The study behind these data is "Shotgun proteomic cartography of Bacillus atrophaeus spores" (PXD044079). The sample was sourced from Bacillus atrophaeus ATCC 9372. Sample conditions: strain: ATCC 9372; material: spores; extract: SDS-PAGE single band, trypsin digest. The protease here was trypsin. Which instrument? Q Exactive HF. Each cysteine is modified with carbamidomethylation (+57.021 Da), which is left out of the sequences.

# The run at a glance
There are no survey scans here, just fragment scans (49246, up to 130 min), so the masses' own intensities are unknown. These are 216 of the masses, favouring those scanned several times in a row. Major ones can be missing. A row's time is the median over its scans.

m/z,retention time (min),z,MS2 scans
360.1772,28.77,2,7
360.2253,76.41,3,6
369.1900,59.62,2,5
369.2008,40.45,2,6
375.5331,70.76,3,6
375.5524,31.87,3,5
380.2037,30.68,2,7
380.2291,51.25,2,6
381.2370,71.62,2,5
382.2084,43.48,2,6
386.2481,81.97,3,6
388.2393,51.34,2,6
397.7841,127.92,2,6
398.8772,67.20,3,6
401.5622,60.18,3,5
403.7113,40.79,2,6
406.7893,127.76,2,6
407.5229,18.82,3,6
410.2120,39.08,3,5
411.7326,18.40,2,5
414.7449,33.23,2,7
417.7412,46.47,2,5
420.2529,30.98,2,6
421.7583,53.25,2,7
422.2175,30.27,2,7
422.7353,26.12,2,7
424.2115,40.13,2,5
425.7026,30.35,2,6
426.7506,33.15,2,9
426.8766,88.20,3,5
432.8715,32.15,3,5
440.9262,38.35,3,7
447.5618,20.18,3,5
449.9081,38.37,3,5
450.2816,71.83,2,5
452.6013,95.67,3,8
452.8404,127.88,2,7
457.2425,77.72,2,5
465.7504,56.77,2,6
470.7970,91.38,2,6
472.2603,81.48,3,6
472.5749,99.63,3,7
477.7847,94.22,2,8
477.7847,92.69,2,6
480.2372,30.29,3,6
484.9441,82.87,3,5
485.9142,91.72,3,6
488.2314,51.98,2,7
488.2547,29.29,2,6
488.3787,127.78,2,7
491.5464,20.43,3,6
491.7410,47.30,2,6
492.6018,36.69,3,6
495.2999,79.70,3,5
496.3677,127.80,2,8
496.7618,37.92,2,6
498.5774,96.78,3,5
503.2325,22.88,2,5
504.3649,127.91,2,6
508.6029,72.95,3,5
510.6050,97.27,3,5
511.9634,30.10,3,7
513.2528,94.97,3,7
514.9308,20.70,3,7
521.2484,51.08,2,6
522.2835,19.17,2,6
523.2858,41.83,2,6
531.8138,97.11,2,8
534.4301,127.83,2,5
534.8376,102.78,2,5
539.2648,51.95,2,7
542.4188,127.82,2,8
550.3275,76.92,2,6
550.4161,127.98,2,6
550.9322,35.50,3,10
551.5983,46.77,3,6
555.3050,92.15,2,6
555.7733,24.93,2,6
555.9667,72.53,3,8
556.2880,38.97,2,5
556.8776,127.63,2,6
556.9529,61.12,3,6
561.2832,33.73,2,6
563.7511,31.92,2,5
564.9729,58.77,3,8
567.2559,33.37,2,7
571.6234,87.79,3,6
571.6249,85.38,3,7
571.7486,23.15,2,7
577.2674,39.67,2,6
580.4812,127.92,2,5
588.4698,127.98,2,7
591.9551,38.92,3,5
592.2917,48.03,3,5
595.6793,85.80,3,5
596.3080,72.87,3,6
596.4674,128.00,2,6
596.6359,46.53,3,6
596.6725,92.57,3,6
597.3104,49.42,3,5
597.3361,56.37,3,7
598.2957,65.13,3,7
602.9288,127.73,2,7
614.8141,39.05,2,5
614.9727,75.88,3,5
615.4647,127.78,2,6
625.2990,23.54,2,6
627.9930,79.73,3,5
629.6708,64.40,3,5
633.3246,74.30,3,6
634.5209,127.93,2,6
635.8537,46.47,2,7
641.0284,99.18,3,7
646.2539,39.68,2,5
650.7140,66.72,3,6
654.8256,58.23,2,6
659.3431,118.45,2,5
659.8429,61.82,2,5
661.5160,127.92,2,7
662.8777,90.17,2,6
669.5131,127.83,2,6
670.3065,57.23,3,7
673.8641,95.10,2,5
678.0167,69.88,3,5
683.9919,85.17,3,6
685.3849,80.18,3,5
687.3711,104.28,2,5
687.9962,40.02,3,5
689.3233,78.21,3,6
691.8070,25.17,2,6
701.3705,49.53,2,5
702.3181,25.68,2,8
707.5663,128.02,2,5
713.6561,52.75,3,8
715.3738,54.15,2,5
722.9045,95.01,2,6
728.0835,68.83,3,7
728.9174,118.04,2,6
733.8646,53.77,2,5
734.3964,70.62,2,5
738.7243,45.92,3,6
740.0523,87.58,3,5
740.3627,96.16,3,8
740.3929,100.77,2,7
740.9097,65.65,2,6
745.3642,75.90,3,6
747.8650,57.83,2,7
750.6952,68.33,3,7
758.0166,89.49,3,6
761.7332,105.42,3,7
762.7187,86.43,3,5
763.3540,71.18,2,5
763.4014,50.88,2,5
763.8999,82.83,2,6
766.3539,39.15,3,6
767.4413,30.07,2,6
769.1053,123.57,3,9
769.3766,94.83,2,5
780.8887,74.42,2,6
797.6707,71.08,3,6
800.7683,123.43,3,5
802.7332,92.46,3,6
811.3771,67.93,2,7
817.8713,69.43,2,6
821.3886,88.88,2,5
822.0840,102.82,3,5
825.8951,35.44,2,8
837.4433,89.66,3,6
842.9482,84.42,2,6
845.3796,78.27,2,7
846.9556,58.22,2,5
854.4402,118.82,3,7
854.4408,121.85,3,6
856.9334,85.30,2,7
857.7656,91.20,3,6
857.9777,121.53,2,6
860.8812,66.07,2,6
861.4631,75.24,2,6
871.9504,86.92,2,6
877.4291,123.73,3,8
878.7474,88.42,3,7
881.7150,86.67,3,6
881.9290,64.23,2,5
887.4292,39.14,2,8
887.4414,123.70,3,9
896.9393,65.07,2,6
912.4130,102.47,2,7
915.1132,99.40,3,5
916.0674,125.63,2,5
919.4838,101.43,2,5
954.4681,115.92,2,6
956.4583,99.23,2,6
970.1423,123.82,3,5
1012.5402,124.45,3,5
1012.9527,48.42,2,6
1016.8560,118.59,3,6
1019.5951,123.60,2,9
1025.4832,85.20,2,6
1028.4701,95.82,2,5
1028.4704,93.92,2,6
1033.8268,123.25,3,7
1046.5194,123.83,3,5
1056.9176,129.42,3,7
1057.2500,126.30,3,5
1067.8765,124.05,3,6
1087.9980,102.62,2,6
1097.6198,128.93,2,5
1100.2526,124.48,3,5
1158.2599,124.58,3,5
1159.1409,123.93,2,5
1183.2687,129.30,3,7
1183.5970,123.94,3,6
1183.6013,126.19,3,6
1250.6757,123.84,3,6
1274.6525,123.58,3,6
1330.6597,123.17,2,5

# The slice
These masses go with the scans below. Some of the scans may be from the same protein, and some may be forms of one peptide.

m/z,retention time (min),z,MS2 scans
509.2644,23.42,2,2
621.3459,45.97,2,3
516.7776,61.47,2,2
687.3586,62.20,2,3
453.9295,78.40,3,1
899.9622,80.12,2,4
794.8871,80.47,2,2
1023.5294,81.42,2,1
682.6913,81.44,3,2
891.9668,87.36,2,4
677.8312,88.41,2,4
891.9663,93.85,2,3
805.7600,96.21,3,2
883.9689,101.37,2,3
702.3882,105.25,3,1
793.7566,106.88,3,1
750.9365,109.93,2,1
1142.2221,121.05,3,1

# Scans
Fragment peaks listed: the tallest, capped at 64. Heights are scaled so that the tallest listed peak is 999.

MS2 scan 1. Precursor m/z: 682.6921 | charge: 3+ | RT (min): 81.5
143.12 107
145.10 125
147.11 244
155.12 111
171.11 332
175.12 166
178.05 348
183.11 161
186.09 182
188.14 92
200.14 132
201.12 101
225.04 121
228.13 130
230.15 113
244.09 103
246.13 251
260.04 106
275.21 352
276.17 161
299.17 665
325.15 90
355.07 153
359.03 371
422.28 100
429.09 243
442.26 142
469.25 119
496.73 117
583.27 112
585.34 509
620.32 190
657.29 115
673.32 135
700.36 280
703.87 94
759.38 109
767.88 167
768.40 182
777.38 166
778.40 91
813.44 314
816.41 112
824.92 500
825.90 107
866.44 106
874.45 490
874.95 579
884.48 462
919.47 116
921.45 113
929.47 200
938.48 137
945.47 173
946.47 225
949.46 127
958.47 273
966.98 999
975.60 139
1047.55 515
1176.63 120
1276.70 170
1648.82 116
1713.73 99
Fragment ions: 147.11 y1, 275.21 y2, 422.28 y3, 585.34 y4, 700.36 y5, 813.44 y6, 884.48 y7, 1047.55 y8, 1276.70 y10, 767.88 y12^2+, 1648.82 y13, 824.92 y13^2+, 874.45 y14^2+, 938.48 y15^2+, 966.98 y16^2+, 171.11 b2, 299.17 b3, 759.38 y12-NH3^2+, 816.41 y13-NH3^2+, 929.47 y15-H2O^2+, 958.47 y16-NH3^2+, 143.12 a2, 186.09 int. GQ, 200.14 int. QV-CO, 228.13 int. QV, 230.15 int. TK, 276.17 int. FK, 874.95 y14^2+ 13C
Best candidate: LGQVNEETKYALDYFKK, 99%
Source protein: Probable manganese-dependent inorganic pyrophosphatase (ppaC, A0ABM5M2X3)

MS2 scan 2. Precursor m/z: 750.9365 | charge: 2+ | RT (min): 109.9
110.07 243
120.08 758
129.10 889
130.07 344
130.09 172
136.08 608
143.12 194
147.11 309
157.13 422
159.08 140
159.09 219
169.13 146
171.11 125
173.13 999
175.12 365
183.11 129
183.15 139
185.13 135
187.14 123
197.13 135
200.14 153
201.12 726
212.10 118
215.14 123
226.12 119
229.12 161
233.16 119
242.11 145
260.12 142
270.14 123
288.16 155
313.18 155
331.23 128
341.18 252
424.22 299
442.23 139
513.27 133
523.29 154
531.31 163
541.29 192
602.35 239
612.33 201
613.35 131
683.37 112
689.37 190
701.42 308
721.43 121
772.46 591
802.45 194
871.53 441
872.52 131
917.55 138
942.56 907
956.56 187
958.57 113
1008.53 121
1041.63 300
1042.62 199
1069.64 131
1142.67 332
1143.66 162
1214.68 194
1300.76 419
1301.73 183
Fragment ions: 147.11 y1, 331.23 y3, 531.31 y5, 602.35 y6, 701.42 y7, 772.46 y8, 871.53 y9, 942.56 y10, 1041.63 y11, 1142.67 y12, 1300.76 y14, 201.12 b2, 288.16 b3, 129.10 y1-H2O, 130.09 y1-NH3, 183.11 b2-H2O, 270.14 b3-H2O, 341.18 b4-H2O, 442.23 b5-H2O, 541.29 b6-H2O, 612.33 b7-H2O, 173.13 a2, 143.12 int. VA-CO, 157.13 int. AI-CO, 159.08 int. SA, 171.11 int. VA, 185.13 int. AI, 242.11 int. SAT-H2O, 260.12 int. SAT
Best candidate: TVSATVAVAVAEAAIK, 99%
Source protein: Malate dehydrogenase (BATR1942_12745, A0ABM5M063)

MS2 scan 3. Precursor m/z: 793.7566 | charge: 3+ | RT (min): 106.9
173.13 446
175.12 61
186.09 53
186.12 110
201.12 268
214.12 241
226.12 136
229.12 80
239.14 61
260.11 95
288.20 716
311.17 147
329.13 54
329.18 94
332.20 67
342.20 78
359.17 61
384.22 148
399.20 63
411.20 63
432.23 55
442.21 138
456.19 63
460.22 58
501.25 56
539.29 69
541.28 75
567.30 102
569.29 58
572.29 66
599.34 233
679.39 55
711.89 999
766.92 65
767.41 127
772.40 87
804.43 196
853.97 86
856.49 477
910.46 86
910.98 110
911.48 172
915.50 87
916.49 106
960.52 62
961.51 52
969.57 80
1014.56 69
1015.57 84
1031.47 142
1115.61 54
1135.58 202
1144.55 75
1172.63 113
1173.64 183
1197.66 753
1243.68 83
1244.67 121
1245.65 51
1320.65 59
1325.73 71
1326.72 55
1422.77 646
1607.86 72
Fragment ions: 175.12 y1, 288.20 y2, 856.49 y7, 969.57 y8, 1197.66 y10, 599.34 y10^2+, 1325.73 y12, 1422.77 y13, 711.89 y13^2+, 1607.86 y15, 804.43 y15^2+, 853.97 y16^2+, 910.98 y17^2+, 960.52 y18^2+, 201.12 b2, 329.18 b4, 460.22 b5, 772.40 b8, 766.92 y14-H2O^2+, 767.41 y14-NH3^2+, 311.17 b4-H2O, 442.21 b5-H2O, 541.28 b6-H2O, 173.13 a2, 432.23 a5, 186.09 int. GQ, 186.12 int. VN-CO, 214.12 int. VN, 226.12 int. QP, 260.11 int. AGM, 359.17 int. AGMV, 399.20 int. NVGQ, 567.30 int. PGAPML, 569.29 int. PKVED, 911.48 y17^2+ 13C
Best candidate: SIAGMVNVGQPGAPMLPKVEDLR, 99%
Source protein: Malate dehydrogenase (BATR1942_12745, A0ABM5M063)

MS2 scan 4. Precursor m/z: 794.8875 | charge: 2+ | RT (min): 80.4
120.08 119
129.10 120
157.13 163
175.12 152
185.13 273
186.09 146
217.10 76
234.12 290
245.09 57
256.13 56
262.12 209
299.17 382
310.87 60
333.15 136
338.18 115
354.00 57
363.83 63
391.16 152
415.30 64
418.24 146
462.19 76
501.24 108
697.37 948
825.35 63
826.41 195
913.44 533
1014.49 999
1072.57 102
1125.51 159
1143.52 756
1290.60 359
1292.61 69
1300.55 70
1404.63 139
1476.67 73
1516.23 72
Fragment ions: 175.12 y1, 338.18 y2, 501.24 y3, 697.37 y5, 826.41 y6, 913.44 y7, 1014.49 y8, 1143.52 y9, 1290.60 y10, 1404.63 y11, 185.13 b2, 299.17 b3, 1125.51 y9-H2O, 157.13 a2, 186.09 int. AN, 234.12 int. NF-CO, 262.12 int. NF, 333.15 int. ANF, 391.16 int. NFE, 120.08 imm(F)
Best candidate: IANFETSEPVYYR, 99%
Source protein: Probable manganese-dependent inorganic pyrophosphatase (ppaC, A0ABM5M2X3)

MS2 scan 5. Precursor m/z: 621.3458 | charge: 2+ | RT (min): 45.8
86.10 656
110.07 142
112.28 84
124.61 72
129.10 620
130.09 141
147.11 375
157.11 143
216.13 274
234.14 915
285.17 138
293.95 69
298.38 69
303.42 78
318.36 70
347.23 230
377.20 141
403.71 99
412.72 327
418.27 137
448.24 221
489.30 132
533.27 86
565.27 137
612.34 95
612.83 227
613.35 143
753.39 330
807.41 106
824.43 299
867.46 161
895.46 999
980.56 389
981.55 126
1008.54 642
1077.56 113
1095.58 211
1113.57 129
Fragment ions: 147.11 y1, 234.14 y2, 347.23 y3, 418.27 y4, 489.30 y5, 285.17 b2, 753.39 b6, 377.20 b6^2+, 824.43 b7, 412.72 b7^2+, 895.46 b8, 448.24 b8^2+, 1008.54 b9, 1095.58 b10, 129.10 y1-H2O, 130.09 y1-NH3, 216.13 y2-H2O, 403.71 b7-H2O^2+, 1077.56 b10-H2O, 612.34 parent-H2O^2+, 612.83 parent-NH3^2+, 86.10 imm(L/I)
Best candidate: RQPELEAALSK, 99%
Source protein: Probable manganese-dependent inorganic pyrophosphatase (ppaC, A0ABM5M2X3)

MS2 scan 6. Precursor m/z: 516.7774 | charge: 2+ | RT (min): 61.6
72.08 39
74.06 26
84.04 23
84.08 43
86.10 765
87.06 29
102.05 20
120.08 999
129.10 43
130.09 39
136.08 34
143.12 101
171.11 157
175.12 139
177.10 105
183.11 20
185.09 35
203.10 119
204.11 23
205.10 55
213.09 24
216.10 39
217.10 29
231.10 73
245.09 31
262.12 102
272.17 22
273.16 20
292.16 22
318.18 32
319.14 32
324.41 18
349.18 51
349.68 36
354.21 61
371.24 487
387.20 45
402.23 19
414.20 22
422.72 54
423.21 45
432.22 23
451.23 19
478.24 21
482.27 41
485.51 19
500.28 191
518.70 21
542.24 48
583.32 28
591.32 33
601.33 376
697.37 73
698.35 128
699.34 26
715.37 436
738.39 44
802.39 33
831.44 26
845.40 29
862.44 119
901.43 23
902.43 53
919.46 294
Fragment ions: 175.12 y1, 371.24 y3, 500.28 y4, 601.33 y5, 715.37 y6, 862.44 y7, 919.46 y8, 171.11 b2, 318.18 b3, 432.22 b4, 354.21 y3-NH3, 482.27 y4-H2O, 583.32 y5-H2O, 292.16 y5-H2O^2+, 697.37 y6-H2O, 698.35 y6-NH3, 349.18 y6-H2O^2+, 349.68 y6-NH3^2+, 422.72 y7-H2O^2+, 423.21 y7-NH3^2+, 902.43 y8-NH3, 451.23 y8-H2O^2+, 143.12 a2, 177.10 int. GF-CO, 203.10 int. TE-CO, 205.10 int. GF, 213.09 int. TE-H2O, 216.10 int. NT, 231.10 int. TE, 262.12 int. FN, 319.14 int. GFN, 72.08 imm(V), 74.06 imm(T), 84.04 imm(E-H2O), 86.10 imm(L/I), 87.06 imm(N), 102.05 imm(E), 120.08 imm(F)
Best candidate: LGFNTEPVR, 99%
Source protein: Probable manganese-dependent inorganic pyrophosphatase (ppaC, A0ABM5M2X3)

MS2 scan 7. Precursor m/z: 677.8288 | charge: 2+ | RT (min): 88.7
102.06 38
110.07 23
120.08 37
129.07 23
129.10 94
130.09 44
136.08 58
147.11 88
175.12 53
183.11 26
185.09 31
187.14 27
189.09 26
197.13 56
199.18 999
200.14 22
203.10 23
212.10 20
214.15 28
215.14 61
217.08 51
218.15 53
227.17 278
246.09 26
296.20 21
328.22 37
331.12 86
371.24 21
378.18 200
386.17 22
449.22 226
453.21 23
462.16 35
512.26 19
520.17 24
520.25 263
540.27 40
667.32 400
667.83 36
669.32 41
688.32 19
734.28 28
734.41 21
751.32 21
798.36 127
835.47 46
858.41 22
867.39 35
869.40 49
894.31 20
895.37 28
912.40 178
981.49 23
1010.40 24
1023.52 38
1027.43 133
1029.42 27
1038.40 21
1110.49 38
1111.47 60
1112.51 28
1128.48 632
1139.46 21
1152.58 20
Fragment ions: 147.11 y1, 218.15 y2, 378.18 y3, 449.22 y4, 520.25 y5, 667.32 y6, 798.36 y7, 912.40 y8, 1027.43 y9, 1128.48 y10, 227.17 b2, 328.22 b3, 129.10 y1-H2O, 130.09 y1-NH3, 200.14 y2-H2O, 1010.40 y9-NH3, 540.27 b5-NH3, 199.18 a2, 187.14 int. IT-CO, 189.09 int. TD-CO, 197.13 int. IT-H2O, 215.14 int. IT, 217.08 int. TD, 246.09 int. NM, 331.12 int. TDN, 462.16 int. TDNM, 120.08 imm(F)
Best candidate: LITDNMFAACAK, 99%
Source protein: Malate dehydrogenase (BATR1942_12745, A0ABM5M063)
Probable co-eluting peptide: TTEGMTAFIVER/2 at m/z 677.84, with 175.12 y1, 203.10 b2, 734.41 y6, 835.47 y7, 1023.52 y9, 1152.58 y10

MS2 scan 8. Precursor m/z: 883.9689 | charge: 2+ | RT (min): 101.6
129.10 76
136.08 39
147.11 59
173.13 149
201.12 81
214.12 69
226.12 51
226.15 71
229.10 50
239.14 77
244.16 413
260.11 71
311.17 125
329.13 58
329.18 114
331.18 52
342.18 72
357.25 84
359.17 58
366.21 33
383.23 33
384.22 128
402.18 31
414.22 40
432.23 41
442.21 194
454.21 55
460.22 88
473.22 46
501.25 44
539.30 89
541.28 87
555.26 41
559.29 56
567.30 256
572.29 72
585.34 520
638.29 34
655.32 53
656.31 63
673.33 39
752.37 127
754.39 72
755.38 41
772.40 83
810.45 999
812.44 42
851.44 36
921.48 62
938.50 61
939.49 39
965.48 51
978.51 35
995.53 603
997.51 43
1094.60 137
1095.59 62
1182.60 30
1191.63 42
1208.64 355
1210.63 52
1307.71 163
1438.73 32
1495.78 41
Compared with scan 3, the neutral mass is about 612.32 Da lighter. The peaks in common include that scan's b2, b4, b5 and b8. Moved by the same mass: that scan's y7 to 244.16 (y2 here), y8 to 357.25 (y3 here), y10 to 585.34 (y5 here), y13 to 810.45 (y8 here), y15 to 995.53 (y10 here).
Fragment ions: 147.11 y1, 244.16 y2, 357.25 y3, 585.34 y5, 810.45 y8, 995.53 y10, 1094.60 y11, 1208.64 y12, 1307.71 y13, 1495.78 y15, 201.12 b2, 329.18 b4, 460.22 b5, 559.29 b6, 673.33 b7, 772.40 b8, 1182.60 b13, 129.10 y1-H2O, 226.15 y2-H2O, 921.48 y9-NH3, 978.51 y10-NH3, 311.17 b4-H2O, 442.21 b5-H2O, 541.28 b6-H2O, 655.32 b7-H2O, 656.31 b7-NH3, 754.39 b8-H2O, 755.38 b8-NH3, 173.13 a2, 432.23 a5, 214.12 int. VN, 226.12 int. QP, 229.10 int. PM, 260.11 int. AGM, 342.18 int. PML, 359.17 int. AGMV, 402.18 int. GMVN, 454.21 int. PGAPM, 567.30 int. PGAPML
Best candidate: SIAGMVNVGQPGAPMLPK, 99%
Source protein: Malate dehydrogenase (BATR1942_12745, A0ABM5M063)

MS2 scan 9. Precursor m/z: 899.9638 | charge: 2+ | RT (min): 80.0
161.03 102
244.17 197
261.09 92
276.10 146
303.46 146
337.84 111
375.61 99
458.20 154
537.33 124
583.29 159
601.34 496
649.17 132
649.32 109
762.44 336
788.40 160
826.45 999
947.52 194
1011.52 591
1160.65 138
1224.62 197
Fragment ions: 244.17 y2, 601.34 y5, 826.45 y8, 788.40 b8, 1160.65 y12-CH4SO, 276.10 int. AGM[+15.9949], 583.29 int. PGAPM[+15.9949]L
Best candidate: SIAGM[+15.9949]VNVGQPGAPM[+15.9949]LPK, 90%
Source protein: Malate dehydrogenase (BATR1942_12745, A0ABM5M063)

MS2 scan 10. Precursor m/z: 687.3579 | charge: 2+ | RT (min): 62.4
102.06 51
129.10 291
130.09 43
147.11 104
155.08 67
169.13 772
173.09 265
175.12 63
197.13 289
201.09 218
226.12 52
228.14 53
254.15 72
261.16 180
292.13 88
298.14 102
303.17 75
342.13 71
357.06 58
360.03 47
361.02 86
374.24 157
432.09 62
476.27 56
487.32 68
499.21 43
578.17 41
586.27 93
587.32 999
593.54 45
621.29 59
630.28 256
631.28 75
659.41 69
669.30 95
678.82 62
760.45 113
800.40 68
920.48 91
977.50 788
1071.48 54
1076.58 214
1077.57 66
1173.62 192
Fragment ions: 147.11 y1, 261.16 y2, 374.24 y3, 487.32 y4, 659.41 y6, 760.45 y7, 920.48 y8, 977.50 y9, 1076.58 y10, 1173.62 y11, 587.32 y11^2+, 201.09 b2, 298.14 b3, 129.10 y1-H2O, 130.09 y1-NH3, 173.09 a2, 169.13 int. PV-CO, 197.13 int. PV, 228.14 int. LN, 254.15 int. PVG, 586.27 int. PVGCTA, 102.06 imm(E)
Best candidate: AEPVGCTATILNK, 99%
Source protein: Probable manganese-dependent inorganic pyrophosphatase (ppaC, A0ABM5M2X3)

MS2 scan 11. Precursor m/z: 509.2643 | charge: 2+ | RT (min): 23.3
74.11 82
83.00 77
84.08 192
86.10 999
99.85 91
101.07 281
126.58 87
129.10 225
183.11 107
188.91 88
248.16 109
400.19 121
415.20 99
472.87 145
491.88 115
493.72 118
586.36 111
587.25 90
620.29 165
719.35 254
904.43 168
Fragment ions: 248.16 y2, 620.29 y5, 719.35 y6, 904.43 y8, 129.10 y1-H2O, 415.20 y7-H2O^2+, 84.08 imm(K-NH3), 86.10 imm(L/I), 101.07 imm(Q)
Best candidate: LGQVNEETK, 99%
Source protein: Probable manganese-dependent inorganic pyrophosphatase (ppaC, A0ABM5M2X3)

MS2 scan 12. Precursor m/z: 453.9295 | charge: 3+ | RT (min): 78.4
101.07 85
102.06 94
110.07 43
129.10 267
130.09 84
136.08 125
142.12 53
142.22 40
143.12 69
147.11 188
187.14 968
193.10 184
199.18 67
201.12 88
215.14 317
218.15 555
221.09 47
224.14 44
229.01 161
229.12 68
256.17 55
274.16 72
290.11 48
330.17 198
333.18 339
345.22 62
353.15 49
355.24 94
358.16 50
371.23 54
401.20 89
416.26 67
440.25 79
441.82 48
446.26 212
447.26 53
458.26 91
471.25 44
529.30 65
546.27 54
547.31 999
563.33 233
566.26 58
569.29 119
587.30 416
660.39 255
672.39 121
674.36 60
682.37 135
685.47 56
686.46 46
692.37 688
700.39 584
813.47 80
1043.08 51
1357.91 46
Fragment ions: 147.11 y1, 218.15 y2, 333.18 y3, 446.26 y4, 547.31 y5, 274.16 y5^2+, 660.39 y6, 458.26 b4, 587.30 b5, 700.39 b6, 813.47 b7, 129.10 y1-H2O, 130.09 y1-NH3, 201.12 y2-NH3, 529.30 y5-H2O, 440.25 b4-H2O, 569.29 b5-H2O, 682.37 b6-H2O, 672.39 a6, 229.12 int. VE, 330.17 int. TVE, 358.16 int. VEE, 401.20 int. TLDA, 471.25 int. VEEL, 102.06 imm(E)
Best candidate: KTVEELITLDAK, 99%
Source protein: Probable manganese-dependent inorganic pyrophosphatase (ppaC, A0ABM5M2X3)
Probable co-eluting peptide: TIEFAIGR/2 at m/z 453.76, with 215.14 b2, 345.22 y3, 416.26 y4, 563.33 y5, 692.37 y6

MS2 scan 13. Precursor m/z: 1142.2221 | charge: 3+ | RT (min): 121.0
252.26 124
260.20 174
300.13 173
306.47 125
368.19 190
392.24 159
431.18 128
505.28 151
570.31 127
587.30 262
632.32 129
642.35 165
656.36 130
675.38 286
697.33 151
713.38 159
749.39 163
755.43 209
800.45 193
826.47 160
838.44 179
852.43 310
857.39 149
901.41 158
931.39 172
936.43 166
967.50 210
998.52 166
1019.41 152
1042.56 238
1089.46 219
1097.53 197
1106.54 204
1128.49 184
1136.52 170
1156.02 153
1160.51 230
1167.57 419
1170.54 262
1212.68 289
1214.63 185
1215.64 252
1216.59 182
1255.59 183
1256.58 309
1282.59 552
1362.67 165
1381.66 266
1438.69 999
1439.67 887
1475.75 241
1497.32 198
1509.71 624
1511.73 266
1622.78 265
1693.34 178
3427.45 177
Fragment ions: 260.20 y2, 505.28 y4, 675.38 y6, 838.44 y7, 967.50 y8, 1167.57 y10, 1282.59 y11, 1381.66 y12, 1438.69 y13, 1509.71 y14, 1089.46 b10, 1160.51 b11, 901.41 b17^2+, 1156.02 b23-NH3^2+
Best candidate: SPTCTEQDVAAAKELAEIAGVDAEEYGLNMLK isolated at M+1, 90%
Source protein: Probable manganese-dependent inorganic pyrophosphatase (ppaC, A0ABM5M2X3)

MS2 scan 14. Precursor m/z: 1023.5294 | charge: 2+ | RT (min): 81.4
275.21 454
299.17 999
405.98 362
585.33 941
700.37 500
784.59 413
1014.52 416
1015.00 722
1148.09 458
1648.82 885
The same neutral mass as scan 1, in a different charge state and at about the same time. Shared peaks include that scan's b3, y2, y4, y5 and y13.
Fragment ions: 275.21 y2, 585.33 y4, 700.37 y5, 1648.82 y13, 299.17 b3, 1014.52 parent-H2O^2+, 1015.00 parent-NH3^2+
Best candidate: LGQVNEETKYALDYFKK, 90%
Source protein: Probable manganese-dependent inorganic pyrophosphatase (ppaC, A0ABM5M2X3)

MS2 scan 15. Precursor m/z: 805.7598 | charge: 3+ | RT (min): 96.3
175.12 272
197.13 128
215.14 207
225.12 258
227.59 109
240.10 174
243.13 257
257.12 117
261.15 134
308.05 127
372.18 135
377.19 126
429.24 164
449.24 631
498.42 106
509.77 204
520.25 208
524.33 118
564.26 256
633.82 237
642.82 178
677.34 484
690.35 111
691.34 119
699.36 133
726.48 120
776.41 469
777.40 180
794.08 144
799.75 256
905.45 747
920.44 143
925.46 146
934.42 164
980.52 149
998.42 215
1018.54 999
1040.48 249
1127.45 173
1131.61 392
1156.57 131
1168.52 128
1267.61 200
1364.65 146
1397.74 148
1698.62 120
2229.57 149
Fragment ions: 175.12 y1, 449.24 y3, 225.12 y3^2+, 564.26 y4, 677.34 y5, 776.41 y6, 905.45 y7, 1018.54 y8, 509.77 y8^2+, 1131.61 y9, 257.12 b2, 1156.57 b10, 642.82 b11^2+, 1397.74 b12, 699.36 b12^2+, 240.10 b2-NH3, 925.46 b8-NH3, 1040.48 b9-NH3, 520.25 b9-H2O^2+, 1267.61 b11-NH3, 633.82 b11-H2O^2+, 690.35 b12-H2O^2+, 799.75 parent-H2O^3+, 215.14 int. IE-CO, 243.13 int. IE
Best candidate: QQSIKDIEDVQILEVIDHHR, 99%
Source protein: Probable manganese-dependent inorganic pyrophosphatase (ppaC, A0ABM5M2X3)

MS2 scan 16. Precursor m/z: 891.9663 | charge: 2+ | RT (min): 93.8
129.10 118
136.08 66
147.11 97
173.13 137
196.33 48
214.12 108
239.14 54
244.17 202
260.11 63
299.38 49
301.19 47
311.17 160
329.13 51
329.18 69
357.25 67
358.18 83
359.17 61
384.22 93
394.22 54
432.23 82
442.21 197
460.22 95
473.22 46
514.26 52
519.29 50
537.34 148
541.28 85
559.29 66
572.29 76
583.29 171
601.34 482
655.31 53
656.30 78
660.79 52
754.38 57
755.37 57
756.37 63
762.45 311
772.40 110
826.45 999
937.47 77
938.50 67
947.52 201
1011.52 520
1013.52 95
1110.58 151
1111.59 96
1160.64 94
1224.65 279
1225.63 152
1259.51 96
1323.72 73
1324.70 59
Relative to scan 9, this peptide measures about 15.99 Da lighter. The peaks in common include scan 9's y2, y5 and y8. Moved by the same mass: that scan's b8 to 772.40.
Fragment ions: 147.11 y1, 244.17 y2, 357.25 y3, 601.34 y5, 826.45 y8, 1011.52 y10, 1110.58 y11, 1224.65 y12, 1323.72 y13, 756.37 y15^2+, 329.18 b4, 460.22 b5, 559.29 b6, 772.40 b8, 129.10 y1-H2O, 537.34 y5-CH4SO, 762.45 y8-CH4SO, 937.47 y9-NH3, 1160.64 y12-CH4SO, 311.17 b4-H2O, 442.21 b5-H2O, 541.28 b6-H2O, 655.31 b7-H2O, 656.30 b7-NH3, 754.38 b8-H2O, 755.37 b8-NH3, 173.13 a2, 432.23 a5, 214.12 int. VN, 260.11 int. AGM, 358.18 int. PM[+15.9949]L, 359.17 int. AGMV, 583.29 int. PGAPM[+15.9949]L
Best candidate: SIAGMVNVGQPGAPM[+15.9949]LPK, 99%
Source protein: Malate dehydrogenase (BATR1942_12745, A0ABM5M063)

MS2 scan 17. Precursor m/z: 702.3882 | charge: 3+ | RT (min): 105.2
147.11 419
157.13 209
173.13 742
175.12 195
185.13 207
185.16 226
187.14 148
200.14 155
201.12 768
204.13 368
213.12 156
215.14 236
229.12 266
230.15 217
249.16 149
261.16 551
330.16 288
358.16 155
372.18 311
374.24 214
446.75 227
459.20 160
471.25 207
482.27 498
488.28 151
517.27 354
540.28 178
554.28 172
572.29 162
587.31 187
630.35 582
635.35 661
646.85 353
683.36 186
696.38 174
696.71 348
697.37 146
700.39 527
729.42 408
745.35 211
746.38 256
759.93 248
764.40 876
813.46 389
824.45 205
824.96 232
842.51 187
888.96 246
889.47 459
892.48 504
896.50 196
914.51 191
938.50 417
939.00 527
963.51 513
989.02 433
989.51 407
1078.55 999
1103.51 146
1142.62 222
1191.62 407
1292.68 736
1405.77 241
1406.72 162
Against scan 12, this peptide measures about 745.38 Da heavier. Shared peaks include scan 12's b5, b6, b7 and y1. Shifted by that mass, divided by the ion's charge: scan 12's y2 to 963.51 (y9 here), y3 to 1078.55 (y10 here), y4 to 1191.62 (y11 here), y5 to 1292.68 (y12 here), y5^2+ to 646.85 (y12^2+ here).
Fragment ions: 147.11 y1, 204.13 y2, 261.16 y3, 374.24 y4, 488.28 y5, 635.35 y6, 764.40 y7, 892.48 y8, 446.75 y8^2+, 963.51 y9, 482.27 y9^2+, 1078.55 y10, 1191.62 y11, 1292.68 y12, 646.85 y12^2+, 1405.77 y13, 759.93 y14^2+, 824.45 y15^2+, 888.96 y16^2+, 938.50 y17^2+, 989.02 y18^2+, 230.15 b2, 587.31 b5, 700.39 b6, 813.46 b7, 914.51 b8, 1142.62 b10, 746.38 y7-H2O, 213.12 b2-NH3, 683.36 b6-NH3, 896.50 b8-H2O, 696.38 parent-H2O^3+, 696.71 parent-NH3^3+, 173.13 int. TV-CO, 187.14 int. IT-CO, 200.14 int. AK, 201.12 int. TV, 215.14 int. IT, 229.12 int. VE, 330.16 int. TVE, 358.16 int. VEE, 372.18 int. EEL, 471.25 int. VEEL, 889.47 y16^2+ 13C, 939.00 y17^2+ 13C
Best candidate: KTVEELITLDAKEFNLGGK, 99%
Source protein: Probable manganese-dependent inorganic pyrophosphatase (ppaC, A0ABM5M2X3)

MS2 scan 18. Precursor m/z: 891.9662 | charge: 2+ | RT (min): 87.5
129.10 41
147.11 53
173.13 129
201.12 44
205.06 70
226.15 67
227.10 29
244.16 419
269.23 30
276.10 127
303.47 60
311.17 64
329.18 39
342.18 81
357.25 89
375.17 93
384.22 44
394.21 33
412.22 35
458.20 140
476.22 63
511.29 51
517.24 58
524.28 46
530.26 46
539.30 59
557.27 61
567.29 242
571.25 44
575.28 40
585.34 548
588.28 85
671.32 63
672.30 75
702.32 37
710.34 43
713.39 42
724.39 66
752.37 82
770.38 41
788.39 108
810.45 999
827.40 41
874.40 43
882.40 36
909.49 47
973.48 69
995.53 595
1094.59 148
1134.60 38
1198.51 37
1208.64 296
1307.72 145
Same precursor as scan 16, but 6 min earlier. A modification may sit on another residue here, which would move the fragments between the two sites. Recurring here: scan 16's b4, y1, y2 and y3.
Fragment ions: 147.11 y1, 244.16 y2, 357.25 y3, 585.34 y5, 713.39 y7, 810.45 y8, 995.53 y10, 1094.59 y11, 1208.64 y12, 1307.72 y13, 201.12 b2, 329.18 b4, 476.22 b5, 575.28 b6, 788.39 b8, 973.48 b10, 129.10 y1-H2O, 226.15 y2-H2O, 539.30 y11-NH3^2+, 311.17 b4-H2O, 412.22 b5-CH4SO, 458.20 b5-H2O, 511.29 b6-CH4SO, 557.27 b6-H2O, 671.32 b7-H2O, 672.30 b7-NH3, 770.38 b8-H2O, 827.40 b9-H2O, 173.13 a2, 205.06 int. GM[+15.9949], 276.10 int. AGM[+15.9949], 342.18 int. PML, 375.17 int. AGM[+15.9949]V, 567.29 int. PGAPML
Best candidate: SIAGM[+15.9949]VNVGQPGAPMLPK, 99%
Source protein: Malate dehydrogenase (BATR1942_12745, A0ABM5M063)

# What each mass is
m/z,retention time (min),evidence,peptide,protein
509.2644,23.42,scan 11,LGQVNEETK,ppaC
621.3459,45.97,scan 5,RQPELEAALSK,ppaC
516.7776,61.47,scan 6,LGFNTEPVR,ppaC
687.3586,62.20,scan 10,AEPVGCTATILNK,ppaC
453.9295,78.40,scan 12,KTVEELITLDAK,ppaC
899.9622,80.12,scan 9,SIAGM[+15.9949]VNVGQPGAPM[+15.9949]LPK,Malate dehydrogenase (A0ABM5M063)
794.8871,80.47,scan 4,IANFETSEPVYYR,ppaC
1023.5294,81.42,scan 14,LGQVNEETKYALDYFKK,ppaC
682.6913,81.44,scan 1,LGQVNEETKYALDYFKK,ppaC
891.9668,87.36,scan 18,SIAGM[+15.9949]VNVGQPGAPMLPK,Malate dehydrogenase (A0ABM5M063)
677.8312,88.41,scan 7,LITDNMFAACAK,Malate dehydrogenase (A0ABM5M063)
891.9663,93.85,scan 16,SIAGMVNVGQPGAPM[+15.9949]LPK,Malate dehydrogenase (A0ABM5M063)
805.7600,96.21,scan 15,QQSIKDIEDVQILEVIDHHR,ppaC
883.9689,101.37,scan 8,SIAGMVNVGQPGAPMLPK,Malate dehydrogenase (A0ABM5M063)
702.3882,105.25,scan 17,KTVEELITLDAKEFNLGGK,ppaC
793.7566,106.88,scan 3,SIAGMVNVGQPGAPMLPKVEDLR,Malate dehydrogenase (A0ABM5M063)
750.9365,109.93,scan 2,TVSATVAVAVAEAAIK,Malate dehydrogenase (A0ABM5M063)
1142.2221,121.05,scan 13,SPTCTEQDVAAAKELAEIAGVDAEEYGLNMLK isolated at M+1,ppaC

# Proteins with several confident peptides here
- Scans 1, 4, 5, 6, 10, 11, 12, 13, 14, 15 and 17: 10 peptides of Probable manganese-dependent inorganic pyrophosphatase (ppaC, A0ABM5M2X3). These scans cover residues 30-55, 80-125, 155-186, 194-212 and 230-240 of its 309 residues.
- Scans 2, 3, 7, 8, 9, 16 and 18: 4 peptides of Malate dehydrogenase (BATR1942_12745, A0ABM5M063). These scans cover residues 486-536 of its 566 residues.